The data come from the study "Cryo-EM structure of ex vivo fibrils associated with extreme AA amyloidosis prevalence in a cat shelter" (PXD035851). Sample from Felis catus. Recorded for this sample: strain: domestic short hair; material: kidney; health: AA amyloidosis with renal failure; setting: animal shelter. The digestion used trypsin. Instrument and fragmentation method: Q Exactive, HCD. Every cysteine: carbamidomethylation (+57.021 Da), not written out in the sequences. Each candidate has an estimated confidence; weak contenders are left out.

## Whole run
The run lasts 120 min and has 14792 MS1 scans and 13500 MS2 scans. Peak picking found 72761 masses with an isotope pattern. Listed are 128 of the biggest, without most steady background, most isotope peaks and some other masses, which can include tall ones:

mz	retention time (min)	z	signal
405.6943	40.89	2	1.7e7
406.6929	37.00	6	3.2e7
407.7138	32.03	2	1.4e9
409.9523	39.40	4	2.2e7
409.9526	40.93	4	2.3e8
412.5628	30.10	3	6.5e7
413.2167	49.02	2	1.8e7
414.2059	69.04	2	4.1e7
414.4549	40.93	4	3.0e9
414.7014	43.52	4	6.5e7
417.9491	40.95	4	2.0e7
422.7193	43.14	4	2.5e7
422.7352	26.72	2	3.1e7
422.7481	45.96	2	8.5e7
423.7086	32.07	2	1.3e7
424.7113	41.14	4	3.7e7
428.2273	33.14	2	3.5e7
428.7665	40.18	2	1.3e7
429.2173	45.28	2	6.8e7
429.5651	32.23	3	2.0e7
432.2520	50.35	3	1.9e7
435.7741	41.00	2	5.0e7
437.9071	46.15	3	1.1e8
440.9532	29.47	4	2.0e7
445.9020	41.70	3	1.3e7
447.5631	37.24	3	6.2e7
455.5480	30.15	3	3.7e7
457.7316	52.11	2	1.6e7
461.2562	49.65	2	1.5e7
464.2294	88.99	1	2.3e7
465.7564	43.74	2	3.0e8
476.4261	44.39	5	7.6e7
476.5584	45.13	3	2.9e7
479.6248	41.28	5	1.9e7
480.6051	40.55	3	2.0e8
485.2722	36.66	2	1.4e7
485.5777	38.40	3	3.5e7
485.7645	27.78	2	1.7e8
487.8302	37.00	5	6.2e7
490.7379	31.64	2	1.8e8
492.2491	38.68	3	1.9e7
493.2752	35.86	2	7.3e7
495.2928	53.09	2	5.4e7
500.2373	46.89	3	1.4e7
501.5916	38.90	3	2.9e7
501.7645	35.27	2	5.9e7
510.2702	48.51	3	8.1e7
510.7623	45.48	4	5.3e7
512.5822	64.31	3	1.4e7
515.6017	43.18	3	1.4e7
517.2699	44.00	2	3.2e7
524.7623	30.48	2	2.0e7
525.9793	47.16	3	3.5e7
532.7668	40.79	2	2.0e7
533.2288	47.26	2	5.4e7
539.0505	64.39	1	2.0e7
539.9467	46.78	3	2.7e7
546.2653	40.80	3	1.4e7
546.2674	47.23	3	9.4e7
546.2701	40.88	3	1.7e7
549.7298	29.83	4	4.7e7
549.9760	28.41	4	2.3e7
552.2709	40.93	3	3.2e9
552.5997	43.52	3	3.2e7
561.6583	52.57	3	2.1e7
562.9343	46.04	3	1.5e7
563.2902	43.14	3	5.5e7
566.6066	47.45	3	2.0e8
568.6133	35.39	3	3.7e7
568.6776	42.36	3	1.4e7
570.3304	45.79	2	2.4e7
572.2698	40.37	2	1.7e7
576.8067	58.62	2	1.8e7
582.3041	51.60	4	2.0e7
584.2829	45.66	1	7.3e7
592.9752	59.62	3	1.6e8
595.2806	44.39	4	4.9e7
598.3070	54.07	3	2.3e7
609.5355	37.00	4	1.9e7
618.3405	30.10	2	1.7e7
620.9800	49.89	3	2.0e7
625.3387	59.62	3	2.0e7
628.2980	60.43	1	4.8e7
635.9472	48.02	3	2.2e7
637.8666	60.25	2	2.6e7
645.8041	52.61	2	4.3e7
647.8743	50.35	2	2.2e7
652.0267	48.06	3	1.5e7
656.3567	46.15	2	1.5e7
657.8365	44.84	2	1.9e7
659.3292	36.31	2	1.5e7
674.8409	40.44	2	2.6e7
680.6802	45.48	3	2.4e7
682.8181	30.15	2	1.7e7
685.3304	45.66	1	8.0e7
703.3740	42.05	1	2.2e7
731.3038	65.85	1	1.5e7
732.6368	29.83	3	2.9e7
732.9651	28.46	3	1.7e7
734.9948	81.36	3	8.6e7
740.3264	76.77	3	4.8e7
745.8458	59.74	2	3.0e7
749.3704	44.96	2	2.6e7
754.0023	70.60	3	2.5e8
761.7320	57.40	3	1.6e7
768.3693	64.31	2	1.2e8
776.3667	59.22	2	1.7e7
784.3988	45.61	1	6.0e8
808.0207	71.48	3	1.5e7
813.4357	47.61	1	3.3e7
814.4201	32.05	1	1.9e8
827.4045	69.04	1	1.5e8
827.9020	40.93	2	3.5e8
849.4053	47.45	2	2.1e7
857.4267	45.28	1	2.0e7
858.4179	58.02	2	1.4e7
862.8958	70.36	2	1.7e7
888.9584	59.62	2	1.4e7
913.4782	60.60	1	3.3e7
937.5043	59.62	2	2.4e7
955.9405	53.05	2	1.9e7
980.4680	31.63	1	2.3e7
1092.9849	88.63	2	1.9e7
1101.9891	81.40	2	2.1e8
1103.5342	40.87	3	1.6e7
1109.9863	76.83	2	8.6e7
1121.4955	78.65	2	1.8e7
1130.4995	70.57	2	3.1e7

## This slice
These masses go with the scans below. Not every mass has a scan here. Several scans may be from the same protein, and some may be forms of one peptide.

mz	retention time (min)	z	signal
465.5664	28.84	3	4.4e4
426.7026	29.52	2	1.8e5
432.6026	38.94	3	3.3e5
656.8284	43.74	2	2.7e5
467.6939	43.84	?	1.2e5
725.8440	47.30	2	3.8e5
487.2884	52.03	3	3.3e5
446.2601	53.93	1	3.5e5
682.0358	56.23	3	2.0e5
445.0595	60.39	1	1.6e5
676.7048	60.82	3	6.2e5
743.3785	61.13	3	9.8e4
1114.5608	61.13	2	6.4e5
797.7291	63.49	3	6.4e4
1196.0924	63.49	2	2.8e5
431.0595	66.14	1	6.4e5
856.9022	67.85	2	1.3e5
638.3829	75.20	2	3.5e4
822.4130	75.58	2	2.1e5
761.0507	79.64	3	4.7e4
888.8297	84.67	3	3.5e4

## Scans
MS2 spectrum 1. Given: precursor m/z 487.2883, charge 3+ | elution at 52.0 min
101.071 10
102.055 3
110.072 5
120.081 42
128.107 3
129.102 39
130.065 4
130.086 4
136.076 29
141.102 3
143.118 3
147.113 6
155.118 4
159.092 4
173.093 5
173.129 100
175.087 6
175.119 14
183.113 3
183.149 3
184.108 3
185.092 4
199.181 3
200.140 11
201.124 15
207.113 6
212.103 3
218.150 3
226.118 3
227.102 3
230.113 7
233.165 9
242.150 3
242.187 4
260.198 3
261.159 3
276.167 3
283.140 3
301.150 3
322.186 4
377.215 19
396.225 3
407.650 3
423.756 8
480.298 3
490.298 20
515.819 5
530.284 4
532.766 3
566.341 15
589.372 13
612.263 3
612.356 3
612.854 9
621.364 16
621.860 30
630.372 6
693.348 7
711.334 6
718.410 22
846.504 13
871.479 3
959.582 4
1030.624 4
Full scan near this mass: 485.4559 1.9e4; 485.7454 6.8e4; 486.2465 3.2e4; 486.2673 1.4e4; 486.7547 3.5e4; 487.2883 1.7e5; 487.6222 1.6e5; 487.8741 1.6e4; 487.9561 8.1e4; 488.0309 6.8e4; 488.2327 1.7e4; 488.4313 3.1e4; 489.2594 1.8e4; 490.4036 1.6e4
Peak labels: 101.071 imm. Q; 102.055 imm. E; 173.093 internal-TA; 173.129 a2; 175.119 y1; 183.113 b2-H2O; 201.124 b2; 212.103 internal-QT-H2O; 230.113 internal-QT; 242.150 internal-LQ; 242.187 internal-LK; 276.167 y2; 283.140 internal-QTA-H2O; 301.150 internal-QTA; 377.215 y3; 423.756 y7 2+; 480.298 y8 2+; 490.298 y4; 515.819 y9 2+; 566.341 y10 2+; 589.372 y5; 621.364 y11-H2O 2+; 621.860 y11-NH3 2+; 630.372 y11 2+; 718.410 y6; 846.504 y7; 959.582 y8; 1030.624 y9
Best hit: SLQTALKEVITTR
Confidence in the match: 99%
Protein: Epithelial cell adhesion molecule (EPCAM, A0ABI7X5K1)

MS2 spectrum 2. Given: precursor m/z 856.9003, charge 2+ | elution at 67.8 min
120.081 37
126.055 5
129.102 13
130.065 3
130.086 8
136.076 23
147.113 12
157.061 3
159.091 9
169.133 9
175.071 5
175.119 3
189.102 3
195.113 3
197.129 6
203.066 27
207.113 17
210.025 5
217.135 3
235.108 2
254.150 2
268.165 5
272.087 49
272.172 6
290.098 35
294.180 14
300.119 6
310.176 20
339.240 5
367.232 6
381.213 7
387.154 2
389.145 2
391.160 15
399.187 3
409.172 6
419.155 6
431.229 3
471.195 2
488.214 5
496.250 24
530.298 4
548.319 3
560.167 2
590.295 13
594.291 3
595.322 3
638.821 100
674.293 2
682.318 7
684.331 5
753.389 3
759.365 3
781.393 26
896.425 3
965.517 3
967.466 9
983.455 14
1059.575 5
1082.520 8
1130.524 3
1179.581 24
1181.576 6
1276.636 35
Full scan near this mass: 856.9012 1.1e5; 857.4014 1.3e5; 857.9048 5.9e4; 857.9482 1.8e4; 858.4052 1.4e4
Peak labels: 120.081 imm. F; 129.102 y1-H2O; 130.086 y1-NH3; 136.076 imm. Y; 147.113 y1; 159.091 imm. W; 169.133 internal-PV-CO; 175.071 a2; 195.113 internal-PP; 197.129 internal-PV; 203.066 b2; 207.113 internal-SF-CO; 235.108 internal-SF; 272.087 b3-H2O; 290.098 b3; 294.180 internal-PPV; 310.176 y2; 381.213 internal-PPVS; 389.145 internal-SDW; 399.187 internal-PVSD; 419.155 b4-H2O; 488.214 internal-VSDW; 496.250 y3; 590.295 y9 2+; 595.322 y4; 638.821 y10 2+; 682.318 internal-PPVSDW; 684.331 internal-PVSDWV; 781.393 y5; 896.425 y6; 983.455 y7; 1082.520 y8; 1179.581 y9; 1276.636 y10
Best hit: SDSFPPVSDWVWYK
Confidence in the match: 99%
Protein: Ig-like domain-containing protein (A0ABI8AEV8)

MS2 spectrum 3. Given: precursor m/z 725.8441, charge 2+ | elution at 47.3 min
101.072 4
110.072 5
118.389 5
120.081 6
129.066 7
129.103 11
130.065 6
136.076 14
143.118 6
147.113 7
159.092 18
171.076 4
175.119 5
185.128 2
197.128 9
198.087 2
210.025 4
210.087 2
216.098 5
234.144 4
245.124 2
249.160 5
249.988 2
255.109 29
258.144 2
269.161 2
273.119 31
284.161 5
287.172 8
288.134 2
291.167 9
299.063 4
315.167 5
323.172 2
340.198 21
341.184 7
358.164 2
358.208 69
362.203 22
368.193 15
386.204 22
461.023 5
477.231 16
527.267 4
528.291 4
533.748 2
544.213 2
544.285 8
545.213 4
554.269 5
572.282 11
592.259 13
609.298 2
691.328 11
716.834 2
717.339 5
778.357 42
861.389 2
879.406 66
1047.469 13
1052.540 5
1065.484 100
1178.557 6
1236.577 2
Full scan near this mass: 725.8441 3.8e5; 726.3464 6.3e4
Peak labels: 101.072 a2; 129.066 b2; 129.103 y1-H2O; 147.113 y1; 159.092 imm. W; 198.087 b3-H2O; 216.098 b3; 234.144 y2; 245.124 a4; 255.109 b4-H2O; 258.144 internal-SGI; 273.119 b4; 288.134 internal-WT; 291.167 y3; 315.167 internal-GSGI; 358.208 a5; 362.203 y4; 368.193 b5-H2O; 386.204 b5; 477.231 y5; 544.285 a6; 554.269 b6-H2O; 572.282 b6; 592.259 y6; 609.298 y12-H2O 2+; 691.328 y7; 716.834 precursor-H2O 2+; 778.357 y8; 861.389 y9-H2O; 879.406 y9; 1047.469 y10-H2O; 1065.484 y10; 1178.557 y11
Best hit: AGSGIWTSVDDAGSK
Confidence in the match: 99%
Protein: Ig-like domain-containing protein (A0ABI8AEV8)

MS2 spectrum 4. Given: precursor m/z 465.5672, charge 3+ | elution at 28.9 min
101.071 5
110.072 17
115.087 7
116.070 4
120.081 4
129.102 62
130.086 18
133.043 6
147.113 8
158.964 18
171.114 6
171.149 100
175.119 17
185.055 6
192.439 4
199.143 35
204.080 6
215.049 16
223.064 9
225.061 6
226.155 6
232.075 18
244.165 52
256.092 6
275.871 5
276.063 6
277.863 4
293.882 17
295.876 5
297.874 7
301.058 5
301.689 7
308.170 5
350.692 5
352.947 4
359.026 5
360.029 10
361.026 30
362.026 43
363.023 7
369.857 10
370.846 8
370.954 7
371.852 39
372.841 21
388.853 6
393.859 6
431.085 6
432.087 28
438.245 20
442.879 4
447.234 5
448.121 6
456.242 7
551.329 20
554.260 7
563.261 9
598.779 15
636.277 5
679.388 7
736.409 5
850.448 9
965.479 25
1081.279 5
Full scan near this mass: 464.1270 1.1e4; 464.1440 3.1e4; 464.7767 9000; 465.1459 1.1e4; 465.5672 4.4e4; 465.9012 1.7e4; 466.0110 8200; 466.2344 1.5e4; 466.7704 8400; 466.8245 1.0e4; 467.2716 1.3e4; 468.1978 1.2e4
Peak labels: 110.072 imm. H; 129.102 y1-H2O; 130.086 y1-NH3; 133.043 imm. C(cam); 147.113 y1; 171.149 a2; 199.143 b2; 226.155 y2-H2O; 244.165 y2; 308.170 internal-LGH; 438.245 y4; 551.329 y5; 563.261 y12 2+; 598.779 y13 2+; 679.388 y7; 736.409 y8; 850.448 y10; 965.479 y11
Best hit: VVACDGGGGALGHPK
Confidence in the match: 99%
Protein: NADH dehydrogenase [ubiquinone] iron-sulfur protein 6, mitochondrial (NDUFS6, A0ABI7VNU6)

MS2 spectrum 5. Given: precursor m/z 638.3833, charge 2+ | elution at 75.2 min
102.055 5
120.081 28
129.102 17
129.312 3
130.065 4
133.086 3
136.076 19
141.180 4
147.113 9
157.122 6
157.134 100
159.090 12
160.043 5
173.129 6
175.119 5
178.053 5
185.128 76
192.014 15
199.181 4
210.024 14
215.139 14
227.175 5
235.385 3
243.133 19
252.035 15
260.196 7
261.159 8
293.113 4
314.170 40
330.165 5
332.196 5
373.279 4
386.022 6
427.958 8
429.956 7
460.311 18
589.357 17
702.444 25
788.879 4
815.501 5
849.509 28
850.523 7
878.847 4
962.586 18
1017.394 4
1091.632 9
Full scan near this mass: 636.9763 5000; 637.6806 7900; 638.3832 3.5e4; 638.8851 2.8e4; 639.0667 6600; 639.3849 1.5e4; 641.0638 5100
Peak labels: 102.055 imm. E; 120.081 imm. F; 129.102 y1-H2O; 147.113 y1; 157.134 a2; 185.128 b2; 199.181 internal-LL-CO; 215.139 internal-LE-CO; 227.175 internal-LL; 243.133 internal-LE; 260.196 y2; 261.159 internal-LF; 314.170 b3; 330.165 internal-LES; 373.279 y3; 460.311 y4; 589.357 y5; 702.444 y6; 849.509 y7; 962.586 y8; 1091.632 y9
Best hit: ALELFLESLLK
Confidence in the match: 99%
Protein: Transcription factor CBF/NF-Y/archaeal histone domain-containing protein (DRAP1, A0ABI7ZSZ1)

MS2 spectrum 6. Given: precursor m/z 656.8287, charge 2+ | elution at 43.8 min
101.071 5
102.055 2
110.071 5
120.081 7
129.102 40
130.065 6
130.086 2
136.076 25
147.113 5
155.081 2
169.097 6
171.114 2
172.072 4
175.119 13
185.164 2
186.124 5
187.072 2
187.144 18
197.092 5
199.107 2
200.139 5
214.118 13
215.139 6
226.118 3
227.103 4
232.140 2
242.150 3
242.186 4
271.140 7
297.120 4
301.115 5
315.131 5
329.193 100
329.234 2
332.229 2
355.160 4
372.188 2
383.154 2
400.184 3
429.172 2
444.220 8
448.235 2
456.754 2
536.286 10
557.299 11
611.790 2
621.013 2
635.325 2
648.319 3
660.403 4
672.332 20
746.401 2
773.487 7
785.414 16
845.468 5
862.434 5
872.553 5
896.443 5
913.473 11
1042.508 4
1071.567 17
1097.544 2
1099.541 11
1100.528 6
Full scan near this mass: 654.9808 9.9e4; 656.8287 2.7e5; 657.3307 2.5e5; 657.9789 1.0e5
Peak labels: 101.071 imm. Q; 102.055 imm. E; 155.081 internal-PG; 172.072 internal-NG; 175.119 y1; 186.124 a2; 187.072 internal-GE; 197.092 b2-NH3; 214.118 b2; 232.140 y2; 242.150 internal-QL; 271.140 b3; 297.120 internal-GEQ-H2O; 301.115 internal-NGE; 315.131 internal-GEQ; 329.193 y3; 372.188 a4; 383.154 b4-NH3; 400.184 b4; 429.172 internal-NGEQ; 444.220 y4; 448.235 y8-H2O 2+; 557.299 y5; 648.319 precursor-NH3 2+; 672.332 y6; 785.414 y7; 896.443 y8-NH3; 913.473 y8; 1042.508 y9; 1099.541 y10
Best hit: VNGEQLDLDPGR
Confidence in the match: 99%
Protein: Epithelial cell adhesion molecule (EPCAM, A0ABI7X5K1)

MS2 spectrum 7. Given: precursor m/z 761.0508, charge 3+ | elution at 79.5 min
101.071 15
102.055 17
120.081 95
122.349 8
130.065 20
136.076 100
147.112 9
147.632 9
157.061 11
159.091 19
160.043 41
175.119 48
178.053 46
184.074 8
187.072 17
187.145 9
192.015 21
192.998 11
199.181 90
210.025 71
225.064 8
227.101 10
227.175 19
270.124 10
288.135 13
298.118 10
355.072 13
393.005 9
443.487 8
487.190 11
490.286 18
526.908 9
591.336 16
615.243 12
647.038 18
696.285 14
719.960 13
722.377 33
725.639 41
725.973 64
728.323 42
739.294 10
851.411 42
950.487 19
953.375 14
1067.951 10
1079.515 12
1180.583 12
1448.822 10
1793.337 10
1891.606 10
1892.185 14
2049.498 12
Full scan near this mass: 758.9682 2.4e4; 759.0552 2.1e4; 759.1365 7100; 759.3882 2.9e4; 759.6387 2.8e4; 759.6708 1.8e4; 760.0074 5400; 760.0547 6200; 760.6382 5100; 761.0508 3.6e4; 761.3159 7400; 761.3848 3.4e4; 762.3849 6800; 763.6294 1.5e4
Peak labels: 101.071 imm. Q; 102.055 imm. E; 120.081 imm. F; 147.112 y1; 199.181 a2; 227.175 b2; 490.286 y4; 591.336 y5; 615.243 internal-PEMEQ; 722.377 y6; 728.323 internal-PEMEQI; 851.411 y7; 950.487 y8; 1079.515 y9; 1180.583 y10
Best hit: LIPEMEQIFTEVEMTTLEK
Confidence in the match: 99%
Protein: Hypoxia up-regulated protein 1 (HYOU1, A0ABI7ZPE1)

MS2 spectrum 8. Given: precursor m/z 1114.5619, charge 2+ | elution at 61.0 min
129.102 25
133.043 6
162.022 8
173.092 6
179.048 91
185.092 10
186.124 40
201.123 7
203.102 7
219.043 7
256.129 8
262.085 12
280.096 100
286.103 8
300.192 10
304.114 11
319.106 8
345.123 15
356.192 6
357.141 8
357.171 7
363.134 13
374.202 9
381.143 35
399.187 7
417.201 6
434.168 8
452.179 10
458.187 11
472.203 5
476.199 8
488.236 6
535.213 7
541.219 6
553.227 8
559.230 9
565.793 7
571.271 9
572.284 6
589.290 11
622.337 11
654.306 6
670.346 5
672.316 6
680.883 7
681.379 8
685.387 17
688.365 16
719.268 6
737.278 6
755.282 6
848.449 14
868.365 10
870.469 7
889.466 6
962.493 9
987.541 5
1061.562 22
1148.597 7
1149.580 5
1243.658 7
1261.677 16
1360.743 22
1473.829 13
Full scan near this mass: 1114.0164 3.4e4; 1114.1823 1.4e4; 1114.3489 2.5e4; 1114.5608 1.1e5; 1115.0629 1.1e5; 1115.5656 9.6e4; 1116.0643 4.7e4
Peak labels: 133.043 imm. C(cam); 173.092 internal-TA; 179.048 y1; 185.092 internal-TT-H2O; 186.124 internal-GK; 201.123 internal-SL; 203.102 internal-TT; 262.085 y2-H2O; 280.096 y2; 286.103 internal-SDT-H2O; 300.192 internal-VSL; 304.114 internal-SDT; 356.192 b4-H2O; 363.134 y3-H2O; 374.202 b4; 381.143 y3; 417.201 internal-LSDT; 434.168 y4-H2O; 452.179 y4; 535.213 y5-H2O; 553.227 y5; 565.793 b11-H2O 2+; 622.337 b12-H2O 2+; 680.883 b13 2+; 681.379 b13 2+ iso1; 685.387 b7; 688.365 internal-PTLYNV; 737.278 y7-H2O; 755.282 y7; 848.449 b8; 868.365 y8; 962.493 b9; 1061.562 b10; 1148.597 b11; 1243.658 b12-H2O; 1261.677 b12; 1360.743 b13; 1473.829 b14
Best hit: STGKPTLYNVSLVLSDTATTC
Confidence in the match: 99%
Protein: Ig-like domain-containing protein (A0ABI7X151)

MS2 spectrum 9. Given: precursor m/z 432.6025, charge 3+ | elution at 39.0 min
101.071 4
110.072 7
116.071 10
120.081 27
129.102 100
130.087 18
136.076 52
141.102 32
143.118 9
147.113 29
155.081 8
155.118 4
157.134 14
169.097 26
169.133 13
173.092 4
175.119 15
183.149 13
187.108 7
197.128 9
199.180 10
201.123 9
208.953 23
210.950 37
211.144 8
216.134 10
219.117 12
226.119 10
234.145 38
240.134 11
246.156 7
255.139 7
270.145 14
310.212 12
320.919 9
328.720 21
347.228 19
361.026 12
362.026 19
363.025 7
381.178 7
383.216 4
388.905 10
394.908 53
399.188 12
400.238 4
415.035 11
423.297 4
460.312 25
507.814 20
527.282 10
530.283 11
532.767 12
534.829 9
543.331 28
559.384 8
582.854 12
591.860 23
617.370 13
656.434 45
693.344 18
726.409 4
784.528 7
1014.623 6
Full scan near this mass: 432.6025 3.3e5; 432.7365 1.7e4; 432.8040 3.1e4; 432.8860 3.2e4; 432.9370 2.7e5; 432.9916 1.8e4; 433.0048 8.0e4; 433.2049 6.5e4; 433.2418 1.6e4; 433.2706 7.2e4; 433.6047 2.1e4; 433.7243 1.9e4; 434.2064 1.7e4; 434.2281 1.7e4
Peak labels: 129.102 y1-H2O; 130.087 y1-NH3; 147.113 y1; 183.149 a2; 211.144 b2; 216.134 y2-H2O; 234.145 y2; 270.145 internal-PAT; 310.212 internal-PVL; 328.720 y6 2+; 347.228 y3; 394.908 y11 3+; 399.188 internal-PATE; 423.297 internal-PVLL; 460.312 y4; 507.814 y9 2+; 527.282 internal-PATEK; 543.331 y10 2+; 559.384 y5; 582.854 y11-H2O 2+; 591.860 y11 2+; 656.434 y6; 784.528 y7; 1014.623 y9
Best hit: LPATEKPVLLSK
Confidence in the match: 99%
Protein: Hypoxia up-regulated protein 1 (HYOU1, A0ABI7ZPE1)

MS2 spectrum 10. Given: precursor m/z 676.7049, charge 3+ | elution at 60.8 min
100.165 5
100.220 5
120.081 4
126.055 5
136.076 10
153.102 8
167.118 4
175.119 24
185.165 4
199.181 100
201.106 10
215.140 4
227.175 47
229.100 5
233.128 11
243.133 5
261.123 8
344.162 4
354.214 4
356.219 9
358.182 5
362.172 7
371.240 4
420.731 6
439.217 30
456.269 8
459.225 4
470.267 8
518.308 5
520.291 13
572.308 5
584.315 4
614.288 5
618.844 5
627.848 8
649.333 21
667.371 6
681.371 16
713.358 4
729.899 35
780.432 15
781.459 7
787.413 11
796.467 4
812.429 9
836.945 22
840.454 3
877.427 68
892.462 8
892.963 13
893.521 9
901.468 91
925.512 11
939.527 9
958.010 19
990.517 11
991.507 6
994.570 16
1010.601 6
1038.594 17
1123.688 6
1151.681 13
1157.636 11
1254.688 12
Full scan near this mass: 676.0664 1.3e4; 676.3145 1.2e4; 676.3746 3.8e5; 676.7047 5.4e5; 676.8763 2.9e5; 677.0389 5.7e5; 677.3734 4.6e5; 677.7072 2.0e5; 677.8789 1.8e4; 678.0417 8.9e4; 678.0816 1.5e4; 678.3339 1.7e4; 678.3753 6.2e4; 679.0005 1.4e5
Peak labels: 175.119 y1; 199.181 a2; 201.106 internal-PM-CO; 215.140 internal-TI; 227.175 b2; 229.100 internal-PM; 243.133 internal-LE; 356.219 b3; 371.240 y3-H2O; 420.731 b7 2+; 439.217 y7 2+; 470.267 b8 2+; 520.291 y4; 649.333 y5; 729.899 y12 2+; 787.413 y13 2+; 836.945 y14 2+; 840.454 b7; 877.427 y7; 892.462 y15-H2O 2+; 892.963 y15-NH3 2+; 901.468 y15 2+; 939.527 b8; 958.010 y16 2+; 990.517 y8; 1010.601 a9; 1038.594 b9; 1123.688 a10; 1151.681 b10
Best hit: LLEVDNRVVLPMEMTIR
Confidence in the match: 99%
Protein: Cytochrome c oxidase subunit 2 (MT-CO2, P48890)
Probable co-eluting peptide: PPYTIVYFPVR, 2+, precursor 676.37. Ions: 459.225 b4; 518.308 y4; 572.308 b5; 681.371 y5; 893.521 y7; 994.570 y8; 1157.636 y9; 1254.688 y10

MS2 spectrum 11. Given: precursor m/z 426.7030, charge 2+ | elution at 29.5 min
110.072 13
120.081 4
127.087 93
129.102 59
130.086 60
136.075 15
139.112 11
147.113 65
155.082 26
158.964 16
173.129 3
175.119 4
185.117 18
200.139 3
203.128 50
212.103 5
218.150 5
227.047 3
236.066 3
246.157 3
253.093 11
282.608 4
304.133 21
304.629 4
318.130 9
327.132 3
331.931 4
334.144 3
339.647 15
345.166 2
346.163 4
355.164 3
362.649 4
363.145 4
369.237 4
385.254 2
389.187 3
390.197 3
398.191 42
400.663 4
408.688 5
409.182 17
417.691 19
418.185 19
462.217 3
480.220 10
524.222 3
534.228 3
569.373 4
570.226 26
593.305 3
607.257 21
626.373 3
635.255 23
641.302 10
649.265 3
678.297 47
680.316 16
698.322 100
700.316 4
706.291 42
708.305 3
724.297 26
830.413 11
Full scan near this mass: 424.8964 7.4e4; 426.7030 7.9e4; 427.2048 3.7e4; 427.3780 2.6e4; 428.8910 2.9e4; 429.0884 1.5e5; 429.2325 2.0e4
Peak labels: no assignments
Best hit: not identified

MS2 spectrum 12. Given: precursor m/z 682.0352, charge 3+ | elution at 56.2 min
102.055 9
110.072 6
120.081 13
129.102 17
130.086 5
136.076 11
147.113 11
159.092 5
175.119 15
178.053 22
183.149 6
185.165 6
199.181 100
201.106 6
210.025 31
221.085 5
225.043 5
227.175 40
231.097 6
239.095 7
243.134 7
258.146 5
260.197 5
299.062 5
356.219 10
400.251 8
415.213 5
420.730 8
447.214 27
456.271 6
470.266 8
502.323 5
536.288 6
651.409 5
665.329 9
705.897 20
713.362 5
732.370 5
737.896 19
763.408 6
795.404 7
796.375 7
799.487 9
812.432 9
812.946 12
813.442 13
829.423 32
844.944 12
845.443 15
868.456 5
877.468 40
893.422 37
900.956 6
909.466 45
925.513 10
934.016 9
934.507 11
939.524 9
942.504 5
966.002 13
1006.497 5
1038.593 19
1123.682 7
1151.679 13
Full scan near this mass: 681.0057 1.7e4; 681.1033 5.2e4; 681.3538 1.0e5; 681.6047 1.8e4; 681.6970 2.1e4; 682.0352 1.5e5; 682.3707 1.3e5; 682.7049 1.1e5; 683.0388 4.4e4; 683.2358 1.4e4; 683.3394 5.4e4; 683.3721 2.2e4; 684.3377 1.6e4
Against scan 10, this peptide measures about 15.99 Da heavier. The peaks in common include that scan's b2, b3, b7 2+, b8, b8 2+, b9, b10 and y1. Moved by the same mass, divided by the ion's charge: that scan's y4 to 536.288, y5 to 665.329, y7 to 893.422, y7 2+ to 447.214, y8 to 1006.497.
Peak labels: 102.055 imm. E; 175.119 y1; 199.181 a2; 227.175 b2; 243.134 internal-LE; 356.219 b3; 415.213 y7-CH4SO 2+; 420.730 b7 2+; 447.214 y7 2+; 470.266 b8 2+; 536.288 y4; 665.329 y5; 705.897 y12-CH4SO 2+; 732.370 y6-CH4SO; 737.896 y12 2+; 763.408 y13-CH4SO 2+; 795.404 y13 2+; 796.375 y6; 812.946 y14-CH4SO 2+; 813.442 y14-CH4SO 2+ iso1; 829.423 y7-CH4SO; 844.944 y14 2+; 845.443 y14 2+ iso1; 877.468 y15-CH4SO 2+; 893.422 y7; 900.956 y15-NH3 2+; 909.466 y15 2+; 939.524 b8; 942.504 y8-CH4SO; 966.002 y16 2+; 1006.497 y8; 1038.593 b9; 1123.682 a10; 1151.679 b10
Best hit: LLEVDNRVVLPMEM(+15.99)TIR
Confidence in the match: 99%
Protein: Cytochrome c oxidase subunit 2 (MT-CO2, P48890)

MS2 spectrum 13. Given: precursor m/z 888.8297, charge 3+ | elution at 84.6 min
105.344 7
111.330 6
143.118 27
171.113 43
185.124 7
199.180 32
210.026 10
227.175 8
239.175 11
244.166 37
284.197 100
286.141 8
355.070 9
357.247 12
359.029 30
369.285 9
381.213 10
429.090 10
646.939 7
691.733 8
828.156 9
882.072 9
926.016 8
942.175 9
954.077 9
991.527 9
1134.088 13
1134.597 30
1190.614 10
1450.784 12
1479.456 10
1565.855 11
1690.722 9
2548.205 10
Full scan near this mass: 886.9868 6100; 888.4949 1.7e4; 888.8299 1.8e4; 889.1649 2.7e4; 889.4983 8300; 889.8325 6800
Peak labels: 143.118 a2; 171.113 b2; 199.180 internal-LL-CO; 227.175 internal-LL; 244.166 y2; 284.197 b3; 286.141 internal-GEV; 357.247 y3; 926.016 y17 2+; 991.527 y18 2+; 1134.088 y21 2+; 1134.597 y21 2+ iso1; 1450.784 y13
Best hit: GLLIGEVMSTVLSQEGIDILTHLPK at M+1
Confidence in the match: 90%
Protein: Complement C5 (C5, A0ABI7X0N2)

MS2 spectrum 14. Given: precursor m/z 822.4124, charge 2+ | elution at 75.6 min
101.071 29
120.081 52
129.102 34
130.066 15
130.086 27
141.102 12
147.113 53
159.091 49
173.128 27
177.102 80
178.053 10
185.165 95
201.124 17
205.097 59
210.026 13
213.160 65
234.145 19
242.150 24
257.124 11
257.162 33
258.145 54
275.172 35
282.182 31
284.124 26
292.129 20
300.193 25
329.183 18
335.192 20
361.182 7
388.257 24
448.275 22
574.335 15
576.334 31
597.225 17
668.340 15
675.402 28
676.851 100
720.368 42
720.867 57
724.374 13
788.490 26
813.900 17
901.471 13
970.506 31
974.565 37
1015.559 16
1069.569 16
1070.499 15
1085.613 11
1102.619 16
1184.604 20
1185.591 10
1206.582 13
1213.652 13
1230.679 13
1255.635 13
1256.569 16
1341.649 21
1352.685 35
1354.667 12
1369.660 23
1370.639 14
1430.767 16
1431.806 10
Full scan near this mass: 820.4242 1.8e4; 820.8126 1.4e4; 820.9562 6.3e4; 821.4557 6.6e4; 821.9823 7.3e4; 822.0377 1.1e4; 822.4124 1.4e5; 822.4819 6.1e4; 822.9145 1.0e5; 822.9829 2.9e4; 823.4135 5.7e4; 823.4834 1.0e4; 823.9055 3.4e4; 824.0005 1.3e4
Peak labels: no assignments
Best hit: none found

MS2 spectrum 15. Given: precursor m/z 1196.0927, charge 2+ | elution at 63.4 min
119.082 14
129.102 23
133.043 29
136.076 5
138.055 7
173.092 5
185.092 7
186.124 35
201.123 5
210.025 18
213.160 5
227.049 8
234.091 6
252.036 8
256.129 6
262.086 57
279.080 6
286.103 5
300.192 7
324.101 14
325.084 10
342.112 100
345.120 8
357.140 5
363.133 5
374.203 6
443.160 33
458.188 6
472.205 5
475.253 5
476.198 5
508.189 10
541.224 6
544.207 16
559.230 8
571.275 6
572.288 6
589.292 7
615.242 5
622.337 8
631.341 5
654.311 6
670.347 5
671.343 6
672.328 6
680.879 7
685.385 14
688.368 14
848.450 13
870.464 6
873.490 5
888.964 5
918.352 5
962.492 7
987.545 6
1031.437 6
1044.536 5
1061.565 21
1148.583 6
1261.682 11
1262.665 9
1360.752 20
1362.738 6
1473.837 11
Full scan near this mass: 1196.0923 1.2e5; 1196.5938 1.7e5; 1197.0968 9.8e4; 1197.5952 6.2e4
Relative to scan 8, this peptide measures about 163.06 Da heavier. Recurring here: that scan's b8, b9, b10, b11, b12, b13, b13 2+ and b14. Moved by the same mass: scan 8's y1 to 342.112 (y2 here), y2 to 443.160 (y3 here), y3 to 544.207 (y4 here), y4 to 615.242 (y5 here), y7 to 918.352 (y8 here).
Peak labels: 133.043 imm. C(cam); 136.076 imm. Y; 173.092 internal-TA; 186.124 internal-GK; 201.123 internal-SL; 213.160 internal-LV; 234.091 internal-TC-CO; 262.086 internal-TC; 300.192 internal-VSL; 324.101 y2-H2O; 342.112 y2; 345.120 internal-TTC-H2O; 363.133 internal-TTC; 374.203 b4; 443.160 y3; 475.253 internal-PTLY; 544.207 y4; 615.242 y5; 622.337 b12-H2O 2+; 631.341 b12 2+; 680.879 b13 2+; 685.385 b7; 688.368 internal-PTLYNV; 848.450 b8; 888.964 b17 2+; 918.352 y8; 962.492 b9; 1031.437 y9; 1044.536 b10-NH3; 1061.565 b10; 1148.583 b11; 1261.682 b12; 1360.752 b13; 1473.837 b14
Best hit: STGKPTLYNVSLVLSDTATTCY
Confidence in the match: 99%
Protein: Ig-like domain-containing protein (A0ABI7X151)

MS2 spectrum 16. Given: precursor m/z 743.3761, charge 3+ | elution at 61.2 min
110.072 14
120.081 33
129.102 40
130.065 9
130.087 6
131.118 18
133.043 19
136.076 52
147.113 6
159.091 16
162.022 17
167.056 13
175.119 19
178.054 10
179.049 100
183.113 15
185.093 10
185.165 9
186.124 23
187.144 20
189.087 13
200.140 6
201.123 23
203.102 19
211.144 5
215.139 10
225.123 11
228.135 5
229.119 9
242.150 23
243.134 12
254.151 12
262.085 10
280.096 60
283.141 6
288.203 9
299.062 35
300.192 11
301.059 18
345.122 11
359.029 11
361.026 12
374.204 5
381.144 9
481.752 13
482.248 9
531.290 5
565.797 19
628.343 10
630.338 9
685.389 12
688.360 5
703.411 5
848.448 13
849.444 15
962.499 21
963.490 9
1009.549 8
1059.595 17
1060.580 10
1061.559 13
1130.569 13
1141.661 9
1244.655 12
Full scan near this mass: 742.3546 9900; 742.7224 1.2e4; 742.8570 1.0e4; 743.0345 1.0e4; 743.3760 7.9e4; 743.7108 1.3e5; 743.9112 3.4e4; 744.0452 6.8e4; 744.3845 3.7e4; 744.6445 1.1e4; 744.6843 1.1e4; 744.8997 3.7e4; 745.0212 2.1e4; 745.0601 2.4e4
Same neutral mass as scan 8, in a different charge state and at about the same time. Recurring here: scan 8's b4, b7, b8, b9, b10, y1, y2 and y3.
Peak labels: 133.043 imm. C(cam); 136.076 imm. Y; 179.049 y1; 189.087 b2; 262.085 y2-H2O; 280.096 y2; 300.192 internal-VSL; 374.204 b4; 381.144 y3; 481.752 b9 2+; 531.290 b10 2+; 565.797 b11-H2O 2+; 685.389 b7; 848.448 b8; 962.499 b9; 1061.559 b10; 1244.655 b12-NH3
Best hit: STGKPTLYNVSLVLSDTATTC
Confidence in the match: 90%
Protein: Ig-like domain-containing protein (A0ABI7X151)

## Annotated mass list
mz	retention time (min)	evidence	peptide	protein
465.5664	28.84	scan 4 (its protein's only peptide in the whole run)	VVACDGGGGALGHPK	NDUFS6 (rests on one peptide)
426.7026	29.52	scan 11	not assigned	-
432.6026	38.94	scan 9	LPATEKPVLLSK	HYOU1
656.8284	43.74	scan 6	VNGEQLDLDPGR	EPCAM
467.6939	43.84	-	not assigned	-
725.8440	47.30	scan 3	AGSGIWTSVDDAGSK	Ig-like domain-containing protein (A0ABI8AEV8)
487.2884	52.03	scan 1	SLQTALKEVITTR	EPCAM
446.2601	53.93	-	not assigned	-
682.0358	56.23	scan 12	LLEVDNRVVLPMEM(+15.99)TIR	MT-CO2
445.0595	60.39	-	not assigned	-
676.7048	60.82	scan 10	LLEVDNRVVLPMEMTIR	MT-CO2
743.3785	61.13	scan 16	STGKPTLYNVSLVLSDTATTC	Ig-like domain-containing protein (A0ABI7X151)
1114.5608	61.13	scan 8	STGKPTLYNVSLVLSDTATTC	Ig-like domain-containing protein (A0ABI7X151)
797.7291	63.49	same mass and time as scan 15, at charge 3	STGKPTLYNVSLVLSDTATTCY	Ig-like domain-containing protein (A0ABI7X151)
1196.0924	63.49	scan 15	STGKPTLYNVSLVLSDTATTCY	Ig-like domain-containing protein (A0ABI7X151)
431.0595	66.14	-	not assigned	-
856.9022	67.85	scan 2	SDSFPPVSDWVWYK	Ig-like domain-containing protein (A0ABI8AEV8)
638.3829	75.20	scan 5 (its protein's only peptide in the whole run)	ALELFLESLLK	DRAP1 (rests on one peptide)
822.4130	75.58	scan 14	not assigned	-
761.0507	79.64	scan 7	LIPEMEQIFTEVEMTTLEK	HYOU1
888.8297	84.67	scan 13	GLLIGEVMSTVLSQEGIDILTHLPK at M+1	Complement C5 (A0ABI7X0N2)

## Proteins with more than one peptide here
- Scans 1 and 6: 2 peptides of Epithelial cell adhesion molecule (EPCAM, A0ABI7X5K1). These scans cover residues 161-173 and 235-246 of its 314 residues.
- Scans 2 and 3: 2 peptides of Ig-like domain-containing protein (A0ABI8AEV8). These scans cover residues 71-85 and 177-190 of its 349 residues.
- Scans 7 and 9: 2 peptides of Hypoxia up-regulated protein 1 (HYOU1, A0ABI7ZPE1). These scans cover residues 841-859 and 878-889 of its 1000 residues.
- Scans 8, 15 and 16: 2 peptides of Ig-like domain-containing protein (A0ABI7X151). These scans cover residues 94-115 of its 115 residues.